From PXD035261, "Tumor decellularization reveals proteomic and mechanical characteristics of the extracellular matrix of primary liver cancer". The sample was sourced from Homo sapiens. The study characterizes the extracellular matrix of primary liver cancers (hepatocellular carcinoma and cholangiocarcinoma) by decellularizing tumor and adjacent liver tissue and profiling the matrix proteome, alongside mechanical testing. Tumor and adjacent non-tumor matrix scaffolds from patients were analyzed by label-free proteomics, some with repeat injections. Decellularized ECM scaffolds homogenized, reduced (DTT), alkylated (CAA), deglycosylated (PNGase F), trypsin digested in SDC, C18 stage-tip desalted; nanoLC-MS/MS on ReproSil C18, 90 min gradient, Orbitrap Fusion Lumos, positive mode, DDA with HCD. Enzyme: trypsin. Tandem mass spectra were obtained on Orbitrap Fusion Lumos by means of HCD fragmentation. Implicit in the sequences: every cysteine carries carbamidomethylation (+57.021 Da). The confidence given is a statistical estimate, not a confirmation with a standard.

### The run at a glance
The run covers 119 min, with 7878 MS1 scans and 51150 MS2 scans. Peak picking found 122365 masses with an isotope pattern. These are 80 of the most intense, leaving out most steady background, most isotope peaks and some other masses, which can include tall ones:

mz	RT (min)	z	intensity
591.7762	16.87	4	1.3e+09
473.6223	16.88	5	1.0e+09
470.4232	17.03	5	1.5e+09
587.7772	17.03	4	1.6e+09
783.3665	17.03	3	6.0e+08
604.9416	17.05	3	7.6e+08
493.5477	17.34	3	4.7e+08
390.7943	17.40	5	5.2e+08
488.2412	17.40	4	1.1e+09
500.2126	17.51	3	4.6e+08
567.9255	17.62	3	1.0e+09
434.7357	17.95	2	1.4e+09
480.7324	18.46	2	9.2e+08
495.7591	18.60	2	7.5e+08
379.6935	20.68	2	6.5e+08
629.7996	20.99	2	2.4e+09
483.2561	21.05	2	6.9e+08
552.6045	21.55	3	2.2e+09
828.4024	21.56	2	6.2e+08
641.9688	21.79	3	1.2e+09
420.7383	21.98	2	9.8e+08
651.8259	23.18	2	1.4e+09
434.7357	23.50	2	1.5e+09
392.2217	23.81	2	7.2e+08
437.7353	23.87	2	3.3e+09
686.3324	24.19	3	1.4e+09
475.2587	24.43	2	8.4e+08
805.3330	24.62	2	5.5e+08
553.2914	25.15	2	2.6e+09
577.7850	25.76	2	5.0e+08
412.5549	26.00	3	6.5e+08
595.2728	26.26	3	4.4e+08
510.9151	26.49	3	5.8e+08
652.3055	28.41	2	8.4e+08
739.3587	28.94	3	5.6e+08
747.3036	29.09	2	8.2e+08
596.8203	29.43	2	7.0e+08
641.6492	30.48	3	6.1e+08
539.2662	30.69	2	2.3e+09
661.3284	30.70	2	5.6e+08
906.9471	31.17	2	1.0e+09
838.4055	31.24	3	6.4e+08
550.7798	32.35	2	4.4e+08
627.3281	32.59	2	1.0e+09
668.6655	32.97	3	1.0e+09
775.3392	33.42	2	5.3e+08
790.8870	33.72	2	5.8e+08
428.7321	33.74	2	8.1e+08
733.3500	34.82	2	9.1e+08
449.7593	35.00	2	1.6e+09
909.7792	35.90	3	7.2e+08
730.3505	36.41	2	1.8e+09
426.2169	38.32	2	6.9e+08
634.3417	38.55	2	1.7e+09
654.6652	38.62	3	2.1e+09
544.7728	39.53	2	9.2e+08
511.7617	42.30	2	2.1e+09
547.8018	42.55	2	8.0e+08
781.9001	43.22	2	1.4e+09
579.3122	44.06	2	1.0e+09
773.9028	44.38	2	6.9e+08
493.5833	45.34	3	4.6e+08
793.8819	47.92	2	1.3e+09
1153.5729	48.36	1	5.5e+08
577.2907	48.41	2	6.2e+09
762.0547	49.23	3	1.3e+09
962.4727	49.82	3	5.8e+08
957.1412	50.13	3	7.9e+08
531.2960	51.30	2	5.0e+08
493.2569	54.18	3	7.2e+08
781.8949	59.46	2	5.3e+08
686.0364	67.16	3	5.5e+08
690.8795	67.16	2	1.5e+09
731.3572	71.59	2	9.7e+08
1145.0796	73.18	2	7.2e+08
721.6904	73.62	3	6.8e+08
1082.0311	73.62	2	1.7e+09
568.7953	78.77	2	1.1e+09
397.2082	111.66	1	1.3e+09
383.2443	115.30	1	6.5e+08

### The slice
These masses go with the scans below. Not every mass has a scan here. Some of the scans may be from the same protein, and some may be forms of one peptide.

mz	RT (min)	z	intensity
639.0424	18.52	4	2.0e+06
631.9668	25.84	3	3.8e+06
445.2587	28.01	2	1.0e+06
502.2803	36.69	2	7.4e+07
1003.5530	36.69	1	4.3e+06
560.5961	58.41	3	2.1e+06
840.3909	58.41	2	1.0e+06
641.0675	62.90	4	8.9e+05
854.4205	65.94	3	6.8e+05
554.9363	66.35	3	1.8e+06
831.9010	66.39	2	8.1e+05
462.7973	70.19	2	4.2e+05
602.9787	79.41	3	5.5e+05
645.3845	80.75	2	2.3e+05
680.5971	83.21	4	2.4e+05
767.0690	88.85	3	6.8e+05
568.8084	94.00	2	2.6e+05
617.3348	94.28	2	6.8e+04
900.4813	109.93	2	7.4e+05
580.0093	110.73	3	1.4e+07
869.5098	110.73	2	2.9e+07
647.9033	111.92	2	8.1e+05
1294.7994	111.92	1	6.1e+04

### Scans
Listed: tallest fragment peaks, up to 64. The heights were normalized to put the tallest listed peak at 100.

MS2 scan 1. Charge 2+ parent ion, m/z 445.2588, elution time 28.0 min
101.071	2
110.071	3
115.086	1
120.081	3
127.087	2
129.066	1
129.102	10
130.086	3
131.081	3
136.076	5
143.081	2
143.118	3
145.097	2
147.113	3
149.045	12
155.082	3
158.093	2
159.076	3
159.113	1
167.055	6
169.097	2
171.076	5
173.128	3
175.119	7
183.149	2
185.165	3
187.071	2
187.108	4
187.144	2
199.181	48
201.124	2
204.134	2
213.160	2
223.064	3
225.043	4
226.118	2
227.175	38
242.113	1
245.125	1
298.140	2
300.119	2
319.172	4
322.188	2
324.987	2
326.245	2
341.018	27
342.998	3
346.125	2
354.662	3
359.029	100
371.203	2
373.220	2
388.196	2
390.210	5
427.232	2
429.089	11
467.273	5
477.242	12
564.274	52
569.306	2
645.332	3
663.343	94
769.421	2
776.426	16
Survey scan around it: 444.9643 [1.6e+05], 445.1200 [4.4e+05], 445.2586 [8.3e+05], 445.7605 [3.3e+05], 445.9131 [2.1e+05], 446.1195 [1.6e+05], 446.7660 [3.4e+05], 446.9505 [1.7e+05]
Shortlist: {"ILVSSAGSR": "99%"}
From: Collagen alpha-3(VI) chain (COL6A3, P12111)
Assigned peaks:
ion	m/z
int(AG-CO)	101.071
int(AG)	129.066
int(SA-CO)	131.081
y1-NH3	158.093
int(SA)	159.076
int(VS-CO)	159.113
int(VS-H2O)	169.097
y1	175.119
int(LV-CO)	185.165
int(VS)	187.108
a2	199.181
int(LV)	213.160
b2	227.175
y2-NH3	245.125
y3	319.172
b3	326.245
y4	390.210
y5	477.242
y6	564.274
y7-H2O	645.332
y7	663.343
y8	776.426

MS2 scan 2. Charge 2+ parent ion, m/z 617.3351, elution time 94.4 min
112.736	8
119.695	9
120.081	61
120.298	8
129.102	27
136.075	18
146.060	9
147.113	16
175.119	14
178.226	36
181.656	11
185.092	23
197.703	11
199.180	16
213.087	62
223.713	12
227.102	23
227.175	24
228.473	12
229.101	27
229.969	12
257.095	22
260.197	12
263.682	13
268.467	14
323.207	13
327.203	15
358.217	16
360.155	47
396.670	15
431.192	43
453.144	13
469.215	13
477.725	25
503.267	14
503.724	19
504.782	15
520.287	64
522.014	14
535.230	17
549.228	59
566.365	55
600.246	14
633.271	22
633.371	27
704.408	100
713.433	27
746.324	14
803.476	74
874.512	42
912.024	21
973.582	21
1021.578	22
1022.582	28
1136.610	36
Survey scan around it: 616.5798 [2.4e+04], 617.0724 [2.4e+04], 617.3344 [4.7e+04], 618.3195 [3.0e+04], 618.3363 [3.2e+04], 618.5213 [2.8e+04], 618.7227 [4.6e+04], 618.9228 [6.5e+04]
Shortlist: {"PDFAVAIPTFR": "99%"}
From: Collagen alpha-3(VI) chain (COL6A3, P12111)
Assigned peaks:
ion	m/z
imm F	120.081
y1	175.119
a2	185.092
b2	213.087
b3	360.155
b4	431.192
y4	520.287
y5	633.371
y6	704.408
y7	803.476
y8	874.512
y9	1021.578
y9 isotope	1022.582
y10	1136.610

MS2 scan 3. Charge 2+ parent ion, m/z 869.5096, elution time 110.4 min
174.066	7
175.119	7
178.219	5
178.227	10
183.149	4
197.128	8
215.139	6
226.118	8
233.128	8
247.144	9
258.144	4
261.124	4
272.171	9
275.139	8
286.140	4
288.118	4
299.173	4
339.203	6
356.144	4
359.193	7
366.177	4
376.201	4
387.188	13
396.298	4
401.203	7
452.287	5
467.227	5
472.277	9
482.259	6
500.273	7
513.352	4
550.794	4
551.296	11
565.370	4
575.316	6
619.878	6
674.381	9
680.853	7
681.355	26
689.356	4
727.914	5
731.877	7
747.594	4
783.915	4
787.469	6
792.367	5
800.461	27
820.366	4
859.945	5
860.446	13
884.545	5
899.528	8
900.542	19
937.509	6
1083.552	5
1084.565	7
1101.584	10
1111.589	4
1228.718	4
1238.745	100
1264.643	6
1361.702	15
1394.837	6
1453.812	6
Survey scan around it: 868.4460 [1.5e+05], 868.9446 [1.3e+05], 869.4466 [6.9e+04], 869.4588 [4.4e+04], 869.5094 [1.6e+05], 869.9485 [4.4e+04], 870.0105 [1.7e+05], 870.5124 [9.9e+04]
Shortlist: {"ITEGVPQLLIVLTADR": "99%"}
From: Collagen alpha-3(VI) chain (COL6A3, P12111)
Assigned peaks:
ion	m/z
y1	175.119
b2-H2O	197.128
b2	215.139
int(EGV)	286.140
int(TEG)	288.118
int(PQL)	339.203
int(TEGV)	387.188
b4	401.203
int(PQLL)	452.287
a5	472.277
b5-H2O	482.259
b5	500.273
int(PQLLI)	565.370
y5	575.316
y11++	619.878
y6	674.381
y7	787.469
y11	1238.745
y13	1394.837

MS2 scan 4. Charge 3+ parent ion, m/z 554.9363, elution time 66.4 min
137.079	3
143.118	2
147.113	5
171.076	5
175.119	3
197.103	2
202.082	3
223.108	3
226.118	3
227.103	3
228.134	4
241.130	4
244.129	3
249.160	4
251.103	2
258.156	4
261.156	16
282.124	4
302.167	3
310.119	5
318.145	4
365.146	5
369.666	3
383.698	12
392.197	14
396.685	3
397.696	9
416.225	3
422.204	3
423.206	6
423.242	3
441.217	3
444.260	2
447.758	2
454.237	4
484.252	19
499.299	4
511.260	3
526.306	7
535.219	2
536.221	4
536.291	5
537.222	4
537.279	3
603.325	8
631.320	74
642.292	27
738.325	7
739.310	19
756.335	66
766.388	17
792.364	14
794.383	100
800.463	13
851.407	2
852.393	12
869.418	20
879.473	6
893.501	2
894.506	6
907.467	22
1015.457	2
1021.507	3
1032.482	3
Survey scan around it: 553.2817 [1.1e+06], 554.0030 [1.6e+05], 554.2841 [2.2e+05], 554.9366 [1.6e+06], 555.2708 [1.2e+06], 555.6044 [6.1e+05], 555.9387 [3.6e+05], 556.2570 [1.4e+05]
Shortlist: {"TRPEFYLNSYMNK": "99%"}
From: Collagen alpha-3(VI) chain (COL6A3, P12111)
Assigned peaks:
ion	m/z
y1	147.113
int(NS)	202.082
int(SY-CO)	223.108
int(PE)	227.103
int(LN)	228.134
b2-NH3	241.130
y2-NH3	244.129
int(SY)	251.103
b2	258.156
y2	261.156
int(NSY)	365.146
y6-H2O++	369.666
y3	392.197
b6++	397.696
b7++	454.237
b4	484.252
b8++	511.260
a5	603.325
b5	631.320
y5	642.292
y6-H2O	738.325
y6-NH3	739.310
y6	756.335
a6	766.388
b6	794.383
y7-H2O	851.407
y7-NH3	852.393
y7	869.418
a7	879.473
b7	907.467
y8-NH3	1015.457
b8	1021.507
y8	1032.482

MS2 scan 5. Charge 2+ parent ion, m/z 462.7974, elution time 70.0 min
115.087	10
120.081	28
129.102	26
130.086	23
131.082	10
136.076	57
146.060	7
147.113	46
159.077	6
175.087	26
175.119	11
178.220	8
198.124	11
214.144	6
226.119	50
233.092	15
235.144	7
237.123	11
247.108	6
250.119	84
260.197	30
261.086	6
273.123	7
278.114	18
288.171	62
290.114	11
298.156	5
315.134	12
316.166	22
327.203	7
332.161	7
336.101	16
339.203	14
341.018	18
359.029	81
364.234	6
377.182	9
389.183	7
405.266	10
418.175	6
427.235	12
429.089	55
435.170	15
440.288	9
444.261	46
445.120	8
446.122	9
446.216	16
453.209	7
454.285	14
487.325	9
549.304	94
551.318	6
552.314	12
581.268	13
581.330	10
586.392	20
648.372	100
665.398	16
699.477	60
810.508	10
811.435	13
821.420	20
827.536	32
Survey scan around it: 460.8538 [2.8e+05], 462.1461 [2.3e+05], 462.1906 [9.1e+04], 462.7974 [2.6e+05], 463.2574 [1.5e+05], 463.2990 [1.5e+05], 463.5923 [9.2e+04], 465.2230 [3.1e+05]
Shortlist: {"PQIVNLLK": "99%"}
From: Collagen alpha-3(VI) chain (COL6A3, P12111)
Assigned peaks:
ion	m/z
y1-H2O	129.102
y1-NH3	130.086
y1	147.113
a2	198.124
b2	226.119
y2	260.197
int(IVN)	327.203
b3	339.203
int(IVNL)	440.288
p-NH3++	454.285
y4	487.325
b5	552.314
y5	586.392
b6-NH3	648.372
b6	665.398
y6	699.477
y7-NH3	810.508
y7	827.536

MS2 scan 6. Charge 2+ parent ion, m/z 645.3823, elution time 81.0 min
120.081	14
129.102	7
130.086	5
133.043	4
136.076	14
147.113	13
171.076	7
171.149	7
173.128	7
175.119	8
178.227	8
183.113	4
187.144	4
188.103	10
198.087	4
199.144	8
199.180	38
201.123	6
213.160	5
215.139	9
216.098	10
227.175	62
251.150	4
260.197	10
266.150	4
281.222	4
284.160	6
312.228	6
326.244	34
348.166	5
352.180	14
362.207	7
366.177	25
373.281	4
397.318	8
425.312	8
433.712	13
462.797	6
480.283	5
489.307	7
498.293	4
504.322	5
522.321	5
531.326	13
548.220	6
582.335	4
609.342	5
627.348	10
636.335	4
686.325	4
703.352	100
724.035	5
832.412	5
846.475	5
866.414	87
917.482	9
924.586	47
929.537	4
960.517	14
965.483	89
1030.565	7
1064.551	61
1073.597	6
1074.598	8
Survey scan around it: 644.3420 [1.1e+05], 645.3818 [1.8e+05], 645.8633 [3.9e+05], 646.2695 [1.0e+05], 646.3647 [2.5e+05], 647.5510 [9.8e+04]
Compared with scan 5, the neutral mass is about 365.17 Da heavier. Recurring here: scan 5's y1 and y2. Shifted by that mass: that scan's b5 to 917.482 (b8 here), b6 to 1030.565 (b9 here).
Shortlist: {"DLHPQIVNLLK": "99%"}
From: Collagen alpha-3(VI) chain (COL6A3, P12111)
Assigned peaks:
ion	m/z
y1-H2O	129.102
y1-NH3	130.086
y1	147.113
a2	201.123
y2	260.197
b3-H2O	348.166
b3	366.177
y3	373.281
y8++	462.797
y9++	531.326
b8	917.482
y8	924.586
b9	1030.565

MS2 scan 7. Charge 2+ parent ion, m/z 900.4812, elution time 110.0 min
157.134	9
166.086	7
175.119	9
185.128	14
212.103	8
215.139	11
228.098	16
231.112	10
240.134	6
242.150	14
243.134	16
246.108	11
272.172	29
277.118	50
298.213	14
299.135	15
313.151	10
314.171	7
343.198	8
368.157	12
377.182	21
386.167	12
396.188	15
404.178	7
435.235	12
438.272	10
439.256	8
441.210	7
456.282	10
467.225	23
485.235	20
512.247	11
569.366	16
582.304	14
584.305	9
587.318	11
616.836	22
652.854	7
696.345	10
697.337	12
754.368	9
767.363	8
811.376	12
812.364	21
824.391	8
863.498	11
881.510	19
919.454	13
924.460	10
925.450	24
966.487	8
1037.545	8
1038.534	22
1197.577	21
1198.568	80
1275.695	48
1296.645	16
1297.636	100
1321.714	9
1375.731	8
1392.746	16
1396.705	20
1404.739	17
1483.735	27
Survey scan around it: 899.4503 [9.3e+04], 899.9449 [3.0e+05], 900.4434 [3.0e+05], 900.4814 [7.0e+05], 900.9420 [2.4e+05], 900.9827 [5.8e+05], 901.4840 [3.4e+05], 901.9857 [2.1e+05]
Shortlist: {"QLTLLGGPTPNTGAALEF": "90%"}
From: Collagen alpha-3(VI) chain (COL6A3, P12111)
Assigned peaks:
ion	m/z
y1	166.086
b2	242.150
y2-H2O	277.118
b3	343.198
b4-H2O	438.272
b4-NH3	439.256
b4	456.282
b5	569.366
b9-H2O	863.498
b9	881.510
y9	919.454
b14	1321.714
b15-NH3	1375.731
b15	1392.746

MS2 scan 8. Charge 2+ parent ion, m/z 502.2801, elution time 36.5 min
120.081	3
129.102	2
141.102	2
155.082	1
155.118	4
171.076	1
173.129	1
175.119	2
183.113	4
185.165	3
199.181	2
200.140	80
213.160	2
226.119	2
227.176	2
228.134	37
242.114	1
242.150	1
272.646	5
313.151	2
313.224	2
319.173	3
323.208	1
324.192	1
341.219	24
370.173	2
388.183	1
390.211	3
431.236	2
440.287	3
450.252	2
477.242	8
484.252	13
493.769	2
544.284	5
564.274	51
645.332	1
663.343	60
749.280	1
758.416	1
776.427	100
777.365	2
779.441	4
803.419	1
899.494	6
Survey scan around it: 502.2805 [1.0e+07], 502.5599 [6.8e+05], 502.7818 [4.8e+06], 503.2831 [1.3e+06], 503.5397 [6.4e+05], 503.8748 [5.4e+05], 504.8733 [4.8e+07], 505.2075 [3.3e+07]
Compared with scan 1, the neutral mass is about 114.04 Da heavier. Shared peaks include scan 1's y1, y3, y4, y5, y6, y7 and y8. Shifted by that mass: scan 1's b2 to 341.219 (b3 here), b3 to 440.287 (b4 here).
Shortlist: {"NILVSSAGSR": "99%"}
From: Collagen alpha-3(VI) chain (COL6A3, P12111)
Assigned peaks:
ion	m/z
y1	175.119
int(LV-CO)	185.165
int(IL-CO)	199.181
a2	200.140
int(LV)	213.160
int(IL)	227.176
b2	228.134
a3	313.224
y3	319.173
b3-H2O	323.208
b3-NH3	324.192
b3	341.219
y4	390.211
b4	440.287
y5	477.242
p-NH3++	493.769
y6	564.274
y7-H2O	645.332
y7	663.343
y8-H2O	758.416
y8	776.427

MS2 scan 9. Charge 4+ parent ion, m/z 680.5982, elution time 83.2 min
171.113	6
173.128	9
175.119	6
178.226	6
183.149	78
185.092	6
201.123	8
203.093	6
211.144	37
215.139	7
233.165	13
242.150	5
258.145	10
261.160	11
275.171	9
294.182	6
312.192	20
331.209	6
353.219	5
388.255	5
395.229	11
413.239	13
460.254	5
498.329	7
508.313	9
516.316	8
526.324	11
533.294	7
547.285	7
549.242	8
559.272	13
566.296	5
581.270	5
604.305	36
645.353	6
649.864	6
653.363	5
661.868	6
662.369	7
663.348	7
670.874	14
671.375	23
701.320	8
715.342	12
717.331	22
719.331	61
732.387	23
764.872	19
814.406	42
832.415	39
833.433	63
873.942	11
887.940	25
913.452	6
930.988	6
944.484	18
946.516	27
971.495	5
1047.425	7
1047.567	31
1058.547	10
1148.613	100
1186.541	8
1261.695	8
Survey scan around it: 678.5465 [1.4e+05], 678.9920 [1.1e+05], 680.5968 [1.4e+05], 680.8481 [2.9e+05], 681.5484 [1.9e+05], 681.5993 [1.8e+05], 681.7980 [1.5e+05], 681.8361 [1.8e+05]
Shortlist: {"SVHN[Ammonia-loss]GAPAPVSGEKDVVFLLDGSEGVR": "65%", "other": "35%"}
From: Collagen alpha-3(VI) chain (COL6A3, P12111), if the peptide is right
Assigned peaks:
ion	m/z
y1	175.119
y3	331.209
y4	460.254
y5	547.285
b6	549.242
y6	604.305
y7-H2O	701.320
b15++	715.342
b8	717.331
y7	719.331
b16++	764.872
b17++	814.406
y8	832.415
b18++	887.940
b10	913.452
b19++	944.484
b21++	1058.547
b13	1186.541

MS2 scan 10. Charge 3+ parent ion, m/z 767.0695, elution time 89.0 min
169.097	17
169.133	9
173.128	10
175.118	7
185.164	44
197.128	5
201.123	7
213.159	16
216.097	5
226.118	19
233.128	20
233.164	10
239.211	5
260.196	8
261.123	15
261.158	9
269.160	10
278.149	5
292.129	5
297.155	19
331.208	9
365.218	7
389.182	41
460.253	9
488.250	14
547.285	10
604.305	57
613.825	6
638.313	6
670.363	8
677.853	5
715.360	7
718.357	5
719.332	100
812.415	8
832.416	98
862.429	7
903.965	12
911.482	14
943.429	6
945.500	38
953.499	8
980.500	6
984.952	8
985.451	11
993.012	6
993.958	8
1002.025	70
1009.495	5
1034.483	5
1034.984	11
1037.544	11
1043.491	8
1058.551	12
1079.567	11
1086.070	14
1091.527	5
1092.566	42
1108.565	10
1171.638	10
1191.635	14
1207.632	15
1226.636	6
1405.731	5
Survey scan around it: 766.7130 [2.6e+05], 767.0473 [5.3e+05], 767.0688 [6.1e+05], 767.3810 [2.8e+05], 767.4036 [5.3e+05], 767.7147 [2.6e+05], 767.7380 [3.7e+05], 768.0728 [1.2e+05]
Shortlist: {"GAPAPVSGEKDVVFLLDGSEGVR": "99%"}
From: Collagen alpha-3(VI) chain (COL6A3, P12111)
Assigned peaks:
ion	m/z
int(AP)	169.097
int(PV-CO)	169.133
y1	175.118
int(PV)	197.128
b3	226.118
int(FL-CO)	233.164
int(FL)	261.158
a4	269.160
b4	297.155
y3	331.208
int(PAPV)	365.218
y4	460.253
y5	547.285
y6	604.305
b14++	677.853
y7	719.332
y8	832.416
y17++	903.965
y9	945.500
y18++	953.499
y19-H2O++	993.012
y19++	1002.025
b11	1009.495
y20++	1037.544
y21++	1086.070
b12-NH3	1091.527
y10	1092.566
b12	1108.565
y11	1191.635
b13	1207.632
y13	1405.731

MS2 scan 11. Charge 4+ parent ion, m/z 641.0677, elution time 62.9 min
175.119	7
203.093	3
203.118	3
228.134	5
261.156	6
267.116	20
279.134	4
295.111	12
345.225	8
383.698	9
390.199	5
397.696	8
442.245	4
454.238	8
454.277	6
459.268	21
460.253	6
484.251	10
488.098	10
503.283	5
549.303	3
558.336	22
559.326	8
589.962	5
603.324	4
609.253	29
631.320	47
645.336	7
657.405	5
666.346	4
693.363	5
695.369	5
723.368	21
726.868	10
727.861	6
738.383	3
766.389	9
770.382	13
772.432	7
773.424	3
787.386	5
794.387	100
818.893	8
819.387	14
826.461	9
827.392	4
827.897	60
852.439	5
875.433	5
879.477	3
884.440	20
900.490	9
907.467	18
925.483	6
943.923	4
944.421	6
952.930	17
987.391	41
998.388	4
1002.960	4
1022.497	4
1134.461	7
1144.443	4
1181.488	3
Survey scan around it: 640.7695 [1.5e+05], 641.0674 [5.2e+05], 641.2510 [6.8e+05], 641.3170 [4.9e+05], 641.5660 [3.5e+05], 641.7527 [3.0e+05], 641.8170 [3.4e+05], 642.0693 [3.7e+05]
Relative to scan 4, this peptide measures about 898.45 Da heavier. Recurring here: that scan's b4, b5, b6, b6++, b7 and b7++.
Shortlist: {"TRPEFYLN[Deamidated]SYM[Oxidation]NKQDVVNAVR": "99%"}
From: Collagen alpha-3(VI) chain (COL6A3, P12111)
Assigned peaks:
ion	m/z
y1	175.119
y3	345.225
b6++	397.696
y4-NH3	442.245
b7++	454.238
y4	459.268
b4	484.251
y5	558.336
y15+++	589.962
a5	603.324
b5	631.320
y11++	645.336
y6	657.405
y12++	726.868
y13-CH4SO++	738.383
a6	766.389
y13++	770.382
y7	772.432
b6	794.387
y14-H2O++	818.893
y14-NH3++	819.387
y14++	827.897
y15-CH4SO++	852.439
y15-H2O++	875.433
a7	879.477
y15++	884.440
y8	900.490
b7	907.467
b15-H2O++	943.923
b15-NH3++	944.421
b15++	952.930
b8	1022.497

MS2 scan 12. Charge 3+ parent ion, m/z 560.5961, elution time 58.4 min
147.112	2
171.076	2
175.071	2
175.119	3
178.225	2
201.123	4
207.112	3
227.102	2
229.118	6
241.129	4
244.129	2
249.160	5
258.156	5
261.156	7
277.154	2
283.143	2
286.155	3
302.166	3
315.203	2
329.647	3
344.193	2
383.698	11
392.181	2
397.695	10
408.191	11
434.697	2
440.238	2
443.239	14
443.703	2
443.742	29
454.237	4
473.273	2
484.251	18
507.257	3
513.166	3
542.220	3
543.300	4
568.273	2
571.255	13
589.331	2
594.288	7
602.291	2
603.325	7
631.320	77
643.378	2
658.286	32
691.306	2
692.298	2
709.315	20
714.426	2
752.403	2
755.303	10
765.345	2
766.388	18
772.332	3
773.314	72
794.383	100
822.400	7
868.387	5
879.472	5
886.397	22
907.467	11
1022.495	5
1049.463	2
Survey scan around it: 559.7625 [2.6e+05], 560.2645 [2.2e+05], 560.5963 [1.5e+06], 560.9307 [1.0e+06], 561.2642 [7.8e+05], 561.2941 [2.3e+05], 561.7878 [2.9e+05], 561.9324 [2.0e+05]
Relative to scan 11, this peptide measures about 881.48 Da lighter. Recurring here: scan 11's b4, b5, b6, b6++, b7, b7++ and b8. Moved by the same mass, divided by the ion's charge: scan 11's y13++ to 329.647 (y5++ here), y15++ to 443.703 (y7++ here).
Shortlist: {"TRPEFYLN[Deamidated]SYM[Oxidation]NK": "99%"}
From: Collagen alpha-3(VI) chain (COL6A3, P12111)
Assigned peaks:
ion	m/z
y1	147.112
int(LN[Deamidated]-CO)	201.123
int(PE)	227.102
int(LN[Deamidated])	229.118
b2-NH3	241.129
y2-NH3	244.129
int(YL-CO)	249.160
b2	258.156
y2	261.156
int(YL)	277.154
y5++	329.647
y3-CH4SO	344.193
int(YLN[Deamidated])	392.181
b6++	397.695
y3	408.191
y7-H2O++	434.697
y7++	443.703
b7++	454.237
b4	484.251
y4-CH4SO	507.257
int(N[Deamidated]SYM[Oxidation])	513.166
y4	571.255
y5-CH4SO	594.288
a5	603.325
b5	631.320
y5	658.286
y6-CH4SO	709.315
y6-H2O	755.303
int(PEFYLN[Deamidated])	765.345
a6	766.388
y6	773.314
b6	794.383
y7-CH4SO	822.400
y7-H2O	868.387
a7	879.472
y7	886.397
b7	907.467
b8	1022.495
y8	1049.463

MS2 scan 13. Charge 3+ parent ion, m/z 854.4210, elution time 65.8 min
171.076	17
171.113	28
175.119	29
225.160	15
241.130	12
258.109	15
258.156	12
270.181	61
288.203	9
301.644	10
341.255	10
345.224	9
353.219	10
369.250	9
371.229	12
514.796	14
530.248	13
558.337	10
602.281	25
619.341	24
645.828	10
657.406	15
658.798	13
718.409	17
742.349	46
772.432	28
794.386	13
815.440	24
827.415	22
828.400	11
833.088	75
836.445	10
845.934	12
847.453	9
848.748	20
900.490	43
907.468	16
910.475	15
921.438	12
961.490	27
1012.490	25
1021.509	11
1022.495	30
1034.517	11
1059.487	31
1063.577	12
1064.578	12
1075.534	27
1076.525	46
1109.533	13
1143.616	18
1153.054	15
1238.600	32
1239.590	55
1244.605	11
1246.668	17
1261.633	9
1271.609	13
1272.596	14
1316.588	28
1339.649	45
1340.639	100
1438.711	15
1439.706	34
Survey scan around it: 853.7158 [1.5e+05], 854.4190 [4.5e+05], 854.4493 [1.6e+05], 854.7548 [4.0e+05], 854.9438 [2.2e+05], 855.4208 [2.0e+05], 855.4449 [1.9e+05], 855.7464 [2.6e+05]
Same neutral mass as scan 11, in a different charge state, but 3 min later. A modification may sit on another residue here, which would move the fragments between the two sites. Recurring here: that scan's b6, b7, y1, y3, y5, y6, y7 and y8.
Shortlist: {"TRPEFYLNSYM[Oxidation]N[Deamidated]KQDVVNAVR": "90%", "TRPEFYLN[Deamidated]SYM[Oxidation]NKQDVVNAVR": "5%"}
From: Collagen alpha-3(VI) chain (COL6A3, P12111)
Assigned peaks (top candidate):
ion	m/z
y1	175.119
b2-NH3	241.130
b2	258.156
y3	345.224
y9++	514.796
y5	558.337
y11++	645.828
y6	657.406
y7	772.432
b6	794.386
p-CH4SO+++	833.088
p-NH3+++	848.748
y8	900.490
b7	907.468
b8	1021.509
y10	1143.616
b10	1271.609

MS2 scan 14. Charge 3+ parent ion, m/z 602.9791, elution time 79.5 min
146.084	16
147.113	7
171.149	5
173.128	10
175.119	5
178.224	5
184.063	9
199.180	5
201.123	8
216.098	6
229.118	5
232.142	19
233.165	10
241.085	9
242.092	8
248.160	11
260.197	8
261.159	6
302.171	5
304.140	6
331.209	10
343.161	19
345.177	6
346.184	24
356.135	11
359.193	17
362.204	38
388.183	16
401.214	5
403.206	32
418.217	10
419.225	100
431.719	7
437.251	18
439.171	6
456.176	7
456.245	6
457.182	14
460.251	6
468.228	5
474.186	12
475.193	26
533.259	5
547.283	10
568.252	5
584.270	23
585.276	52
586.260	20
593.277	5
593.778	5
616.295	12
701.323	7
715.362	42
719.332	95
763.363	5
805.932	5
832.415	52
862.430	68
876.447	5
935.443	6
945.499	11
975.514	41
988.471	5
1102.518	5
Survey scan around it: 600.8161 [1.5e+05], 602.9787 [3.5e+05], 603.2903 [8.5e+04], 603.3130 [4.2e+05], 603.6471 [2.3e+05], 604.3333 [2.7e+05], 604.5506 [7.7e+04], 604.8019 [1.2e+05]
Relative to scan 10, this peptide measures about 492.27 Da lighter. The peaks in common include that scan's y1, y3, y4, y5, y7, y8 and y9. Moved by the same mass, divided by the ion's charge: scan 10's b12 to 616.295 (b6 here), b13 to 715.362 (b7 here), b14++ to 431.719 (b8++ here).
Shortlist: {"SGEKDVVFLLDGSEGVR": "99%"}
From: Collagen alpha-3(VI) chain (COL6A3, P12111)
Assigned peaks:
ion	m/z
y1	175.119
y3	331.209
b8++	431.719
y4	460.251
y5	547.283
b6	616.295
y7-H2O	701.323
b7	715.362
y7	719.332
y8	832.415
b8	862.430
y9	945.499
b9	975.514

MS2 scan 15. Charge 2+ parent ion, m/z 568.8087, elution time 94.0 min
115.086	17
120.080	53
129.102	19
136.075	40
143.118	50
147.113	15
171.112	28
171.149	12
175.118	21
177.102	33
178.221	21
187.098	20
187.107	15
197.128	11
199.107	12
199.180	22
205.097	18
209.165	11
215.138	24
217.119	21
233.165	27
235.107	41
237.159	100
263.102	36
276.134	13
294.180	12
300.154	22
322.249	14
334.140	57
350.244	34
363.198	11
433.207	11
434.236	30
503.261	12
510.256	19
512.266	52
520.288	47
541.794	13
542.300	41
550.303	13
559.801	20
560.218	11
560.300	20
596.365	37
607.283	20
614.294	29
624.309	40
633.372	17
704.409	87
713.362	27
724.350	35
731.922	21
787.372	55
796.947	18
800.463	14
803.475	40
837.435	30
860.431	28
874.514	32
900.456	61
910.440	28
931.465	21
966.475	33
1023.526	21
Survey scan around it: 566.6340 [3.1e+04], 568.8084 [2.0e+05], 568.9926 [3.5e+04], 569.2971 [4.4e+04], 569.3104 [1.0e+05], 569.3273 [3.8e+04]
Against scan 2, this peptide measures about 97.05 Da lighter. Shared peaks include that scan's y1, y4, y5, y6, y7 and y8. Moved by the same mass: scan 2's b3 to 263.102 (b2 here), b4 to 334.140 (b3 here).
Shortlist: {"DFAVAIPTFR": "99%"}
From: Collagen alpha-3(VI) chain (COL6A3, P12111)
Assigned peaks:
ion	m/z
imm F	120.080
y1	175.118
a2	235.107
b2	263.102
b3	334.140
b4	433.207
y4-NH3	503.261
y4	520.288
p-H2O++	559.801
p-NH3++	560.300
y5	633.372
y6	704.409
y7	803.475
y8	874.514

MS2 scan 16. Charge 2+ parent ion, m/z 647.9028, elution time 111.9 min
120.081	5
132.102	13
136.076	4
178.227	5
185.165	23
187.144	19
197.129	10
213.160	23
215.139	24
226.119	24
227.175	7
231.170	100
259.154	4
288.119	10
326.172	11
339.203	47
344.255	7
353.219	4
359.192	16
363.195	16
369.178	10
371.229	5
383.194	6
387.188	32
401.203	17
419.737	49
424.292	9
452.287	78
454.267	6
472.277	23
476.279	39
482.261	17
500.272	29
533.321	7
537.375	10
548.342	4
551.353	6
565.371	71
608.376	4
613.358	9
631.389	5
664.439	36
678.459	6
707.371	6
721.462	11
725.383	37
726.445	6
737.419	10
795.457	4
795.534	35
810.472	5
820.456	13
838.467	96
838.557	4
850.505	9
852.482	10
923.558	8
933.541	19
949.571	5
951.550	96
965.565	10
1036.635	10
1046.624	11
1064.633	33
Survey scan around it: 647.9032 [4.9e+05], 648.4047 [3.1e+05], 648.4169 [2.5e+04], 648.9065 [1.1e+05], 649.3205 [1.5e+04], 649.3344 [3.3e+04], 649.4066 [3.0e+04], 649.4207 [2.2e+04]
Relative to scan 3, this peptide measures about 443.21 Da lighter. Shared peaks include that scan's b2, b4 and b5. Moved by the same mass: that scan's y5 to 132.102 (y1 here), y6 to 231.170 (y2 here), y7 to 344.255 (y3 here), y11 to 795.534 (y7 here).
Shortlist: {"ITEGVPQLLIVL": "99%"}
From: Collagen alpha-3(VI) chain (COL6A3, P12111)
Assigned peaks:
ion	m/z
y1	132.102
a2	187.144
b2-H2O	197.129
y2-H2O	213.160
b2	215.139
int(PQ)	226.119
int(LL)	227.175
y2	231.170
int(TEG)	288.119
b3-H2O	326.172
int(PQL)	339.203
y3	344.255
b4-H2O	383.194
int(TEGV)	387.188
b4	401.203
int(PQLL)	452.287
a5	472.277
b5-H2O	482.261
b5	500.272
int(PQLLI)	565.371
int(PQLLIV)	664.439
b7-H2O	707.371
b7	725.383
y7	795.534
a8	810.472
b8-H2O	820.456
b8	838.467
a9	923.558
b9-H2O	933.541
b9	951.550
a10	1036.635
b10-H2O	1046.624
b10	1064.633

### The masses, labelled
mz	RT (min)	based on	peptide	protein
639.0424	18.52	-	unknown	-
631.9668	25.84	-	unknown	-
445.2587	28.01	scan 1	ILVSSAGSR	COL6A3
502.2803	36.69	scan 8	NILVSSAGSR	COL6A3
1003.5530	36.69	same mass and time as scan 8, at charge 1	NILVSSAGSR	COL6A3
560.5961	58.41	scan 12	TRPEFYLN[Deamidated]SYM[Oxidation]NK	COL6A3
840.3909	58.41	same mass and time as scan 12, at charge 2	TRPEFYLN[Deamidated]SYM[Oxidation]NK	COL6A3
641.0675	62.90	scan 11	TRPEFYLN[Deamidated]SYM[Oxidation]NKQDVVNAVR	COL6A3
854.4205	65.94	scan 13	TRPEFYLNSYM[Oxidation]N[Deamidated]KQDVVNAVR (site uncertain)	COL6A3
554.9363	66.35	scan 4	TRPEFYLNSYMNK	COL6A3
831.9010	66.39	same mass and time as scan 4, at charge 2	TRPEFYLNSYMNK	COL6A3
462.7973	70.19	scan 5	PQIVNLLK	COL6A3
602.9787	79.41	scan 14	SGEKDVVFLLDGSEGVR	COL6A3
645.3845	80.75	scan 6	DLHPQIVNLLK	COL6A3
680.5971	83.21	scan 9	SVHN[Ammonia-loss]GAPAPVSGEKDVVFLLDGSEGVR (uncertain)	COL6A3, if the peptide is right
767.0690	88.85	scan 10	GAPAPVSGEKDVVFLLDGSEGVR	COL6A3
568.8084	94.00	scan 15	DFAVAIPTFR	COL6A3
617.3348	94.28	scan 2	PDFAVAIPTFR	COL6A3
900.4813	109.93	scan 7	QLTLLGGPTPNTGAALEF	COL6A3
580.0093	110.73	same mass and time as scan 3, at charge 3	ITEGVPQLLIVLTADR	COL6A3
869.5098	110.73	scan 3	ITEGVPQLLIVLTADR	COL6A3
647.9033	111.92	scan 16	ITEGVPQLLIVL	COL6A3
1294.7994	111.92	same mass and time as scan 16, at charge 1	ITEGVPQLLIVL	COL6A3

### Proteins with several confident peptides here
- Scans 1, 2, 3, 4, 5, 6, 7, 8, 10, 11, 12, 13, 14, 15 and 16: 13 peptides of Collagen alpha-3(VI) chain (COL6A3, P12111). These scans cover residues 1004-1014, 1019-1041, 1076-1114, 1118-1143 and 1182-1192 of its 3177 residues. Scan 9 may belong here too.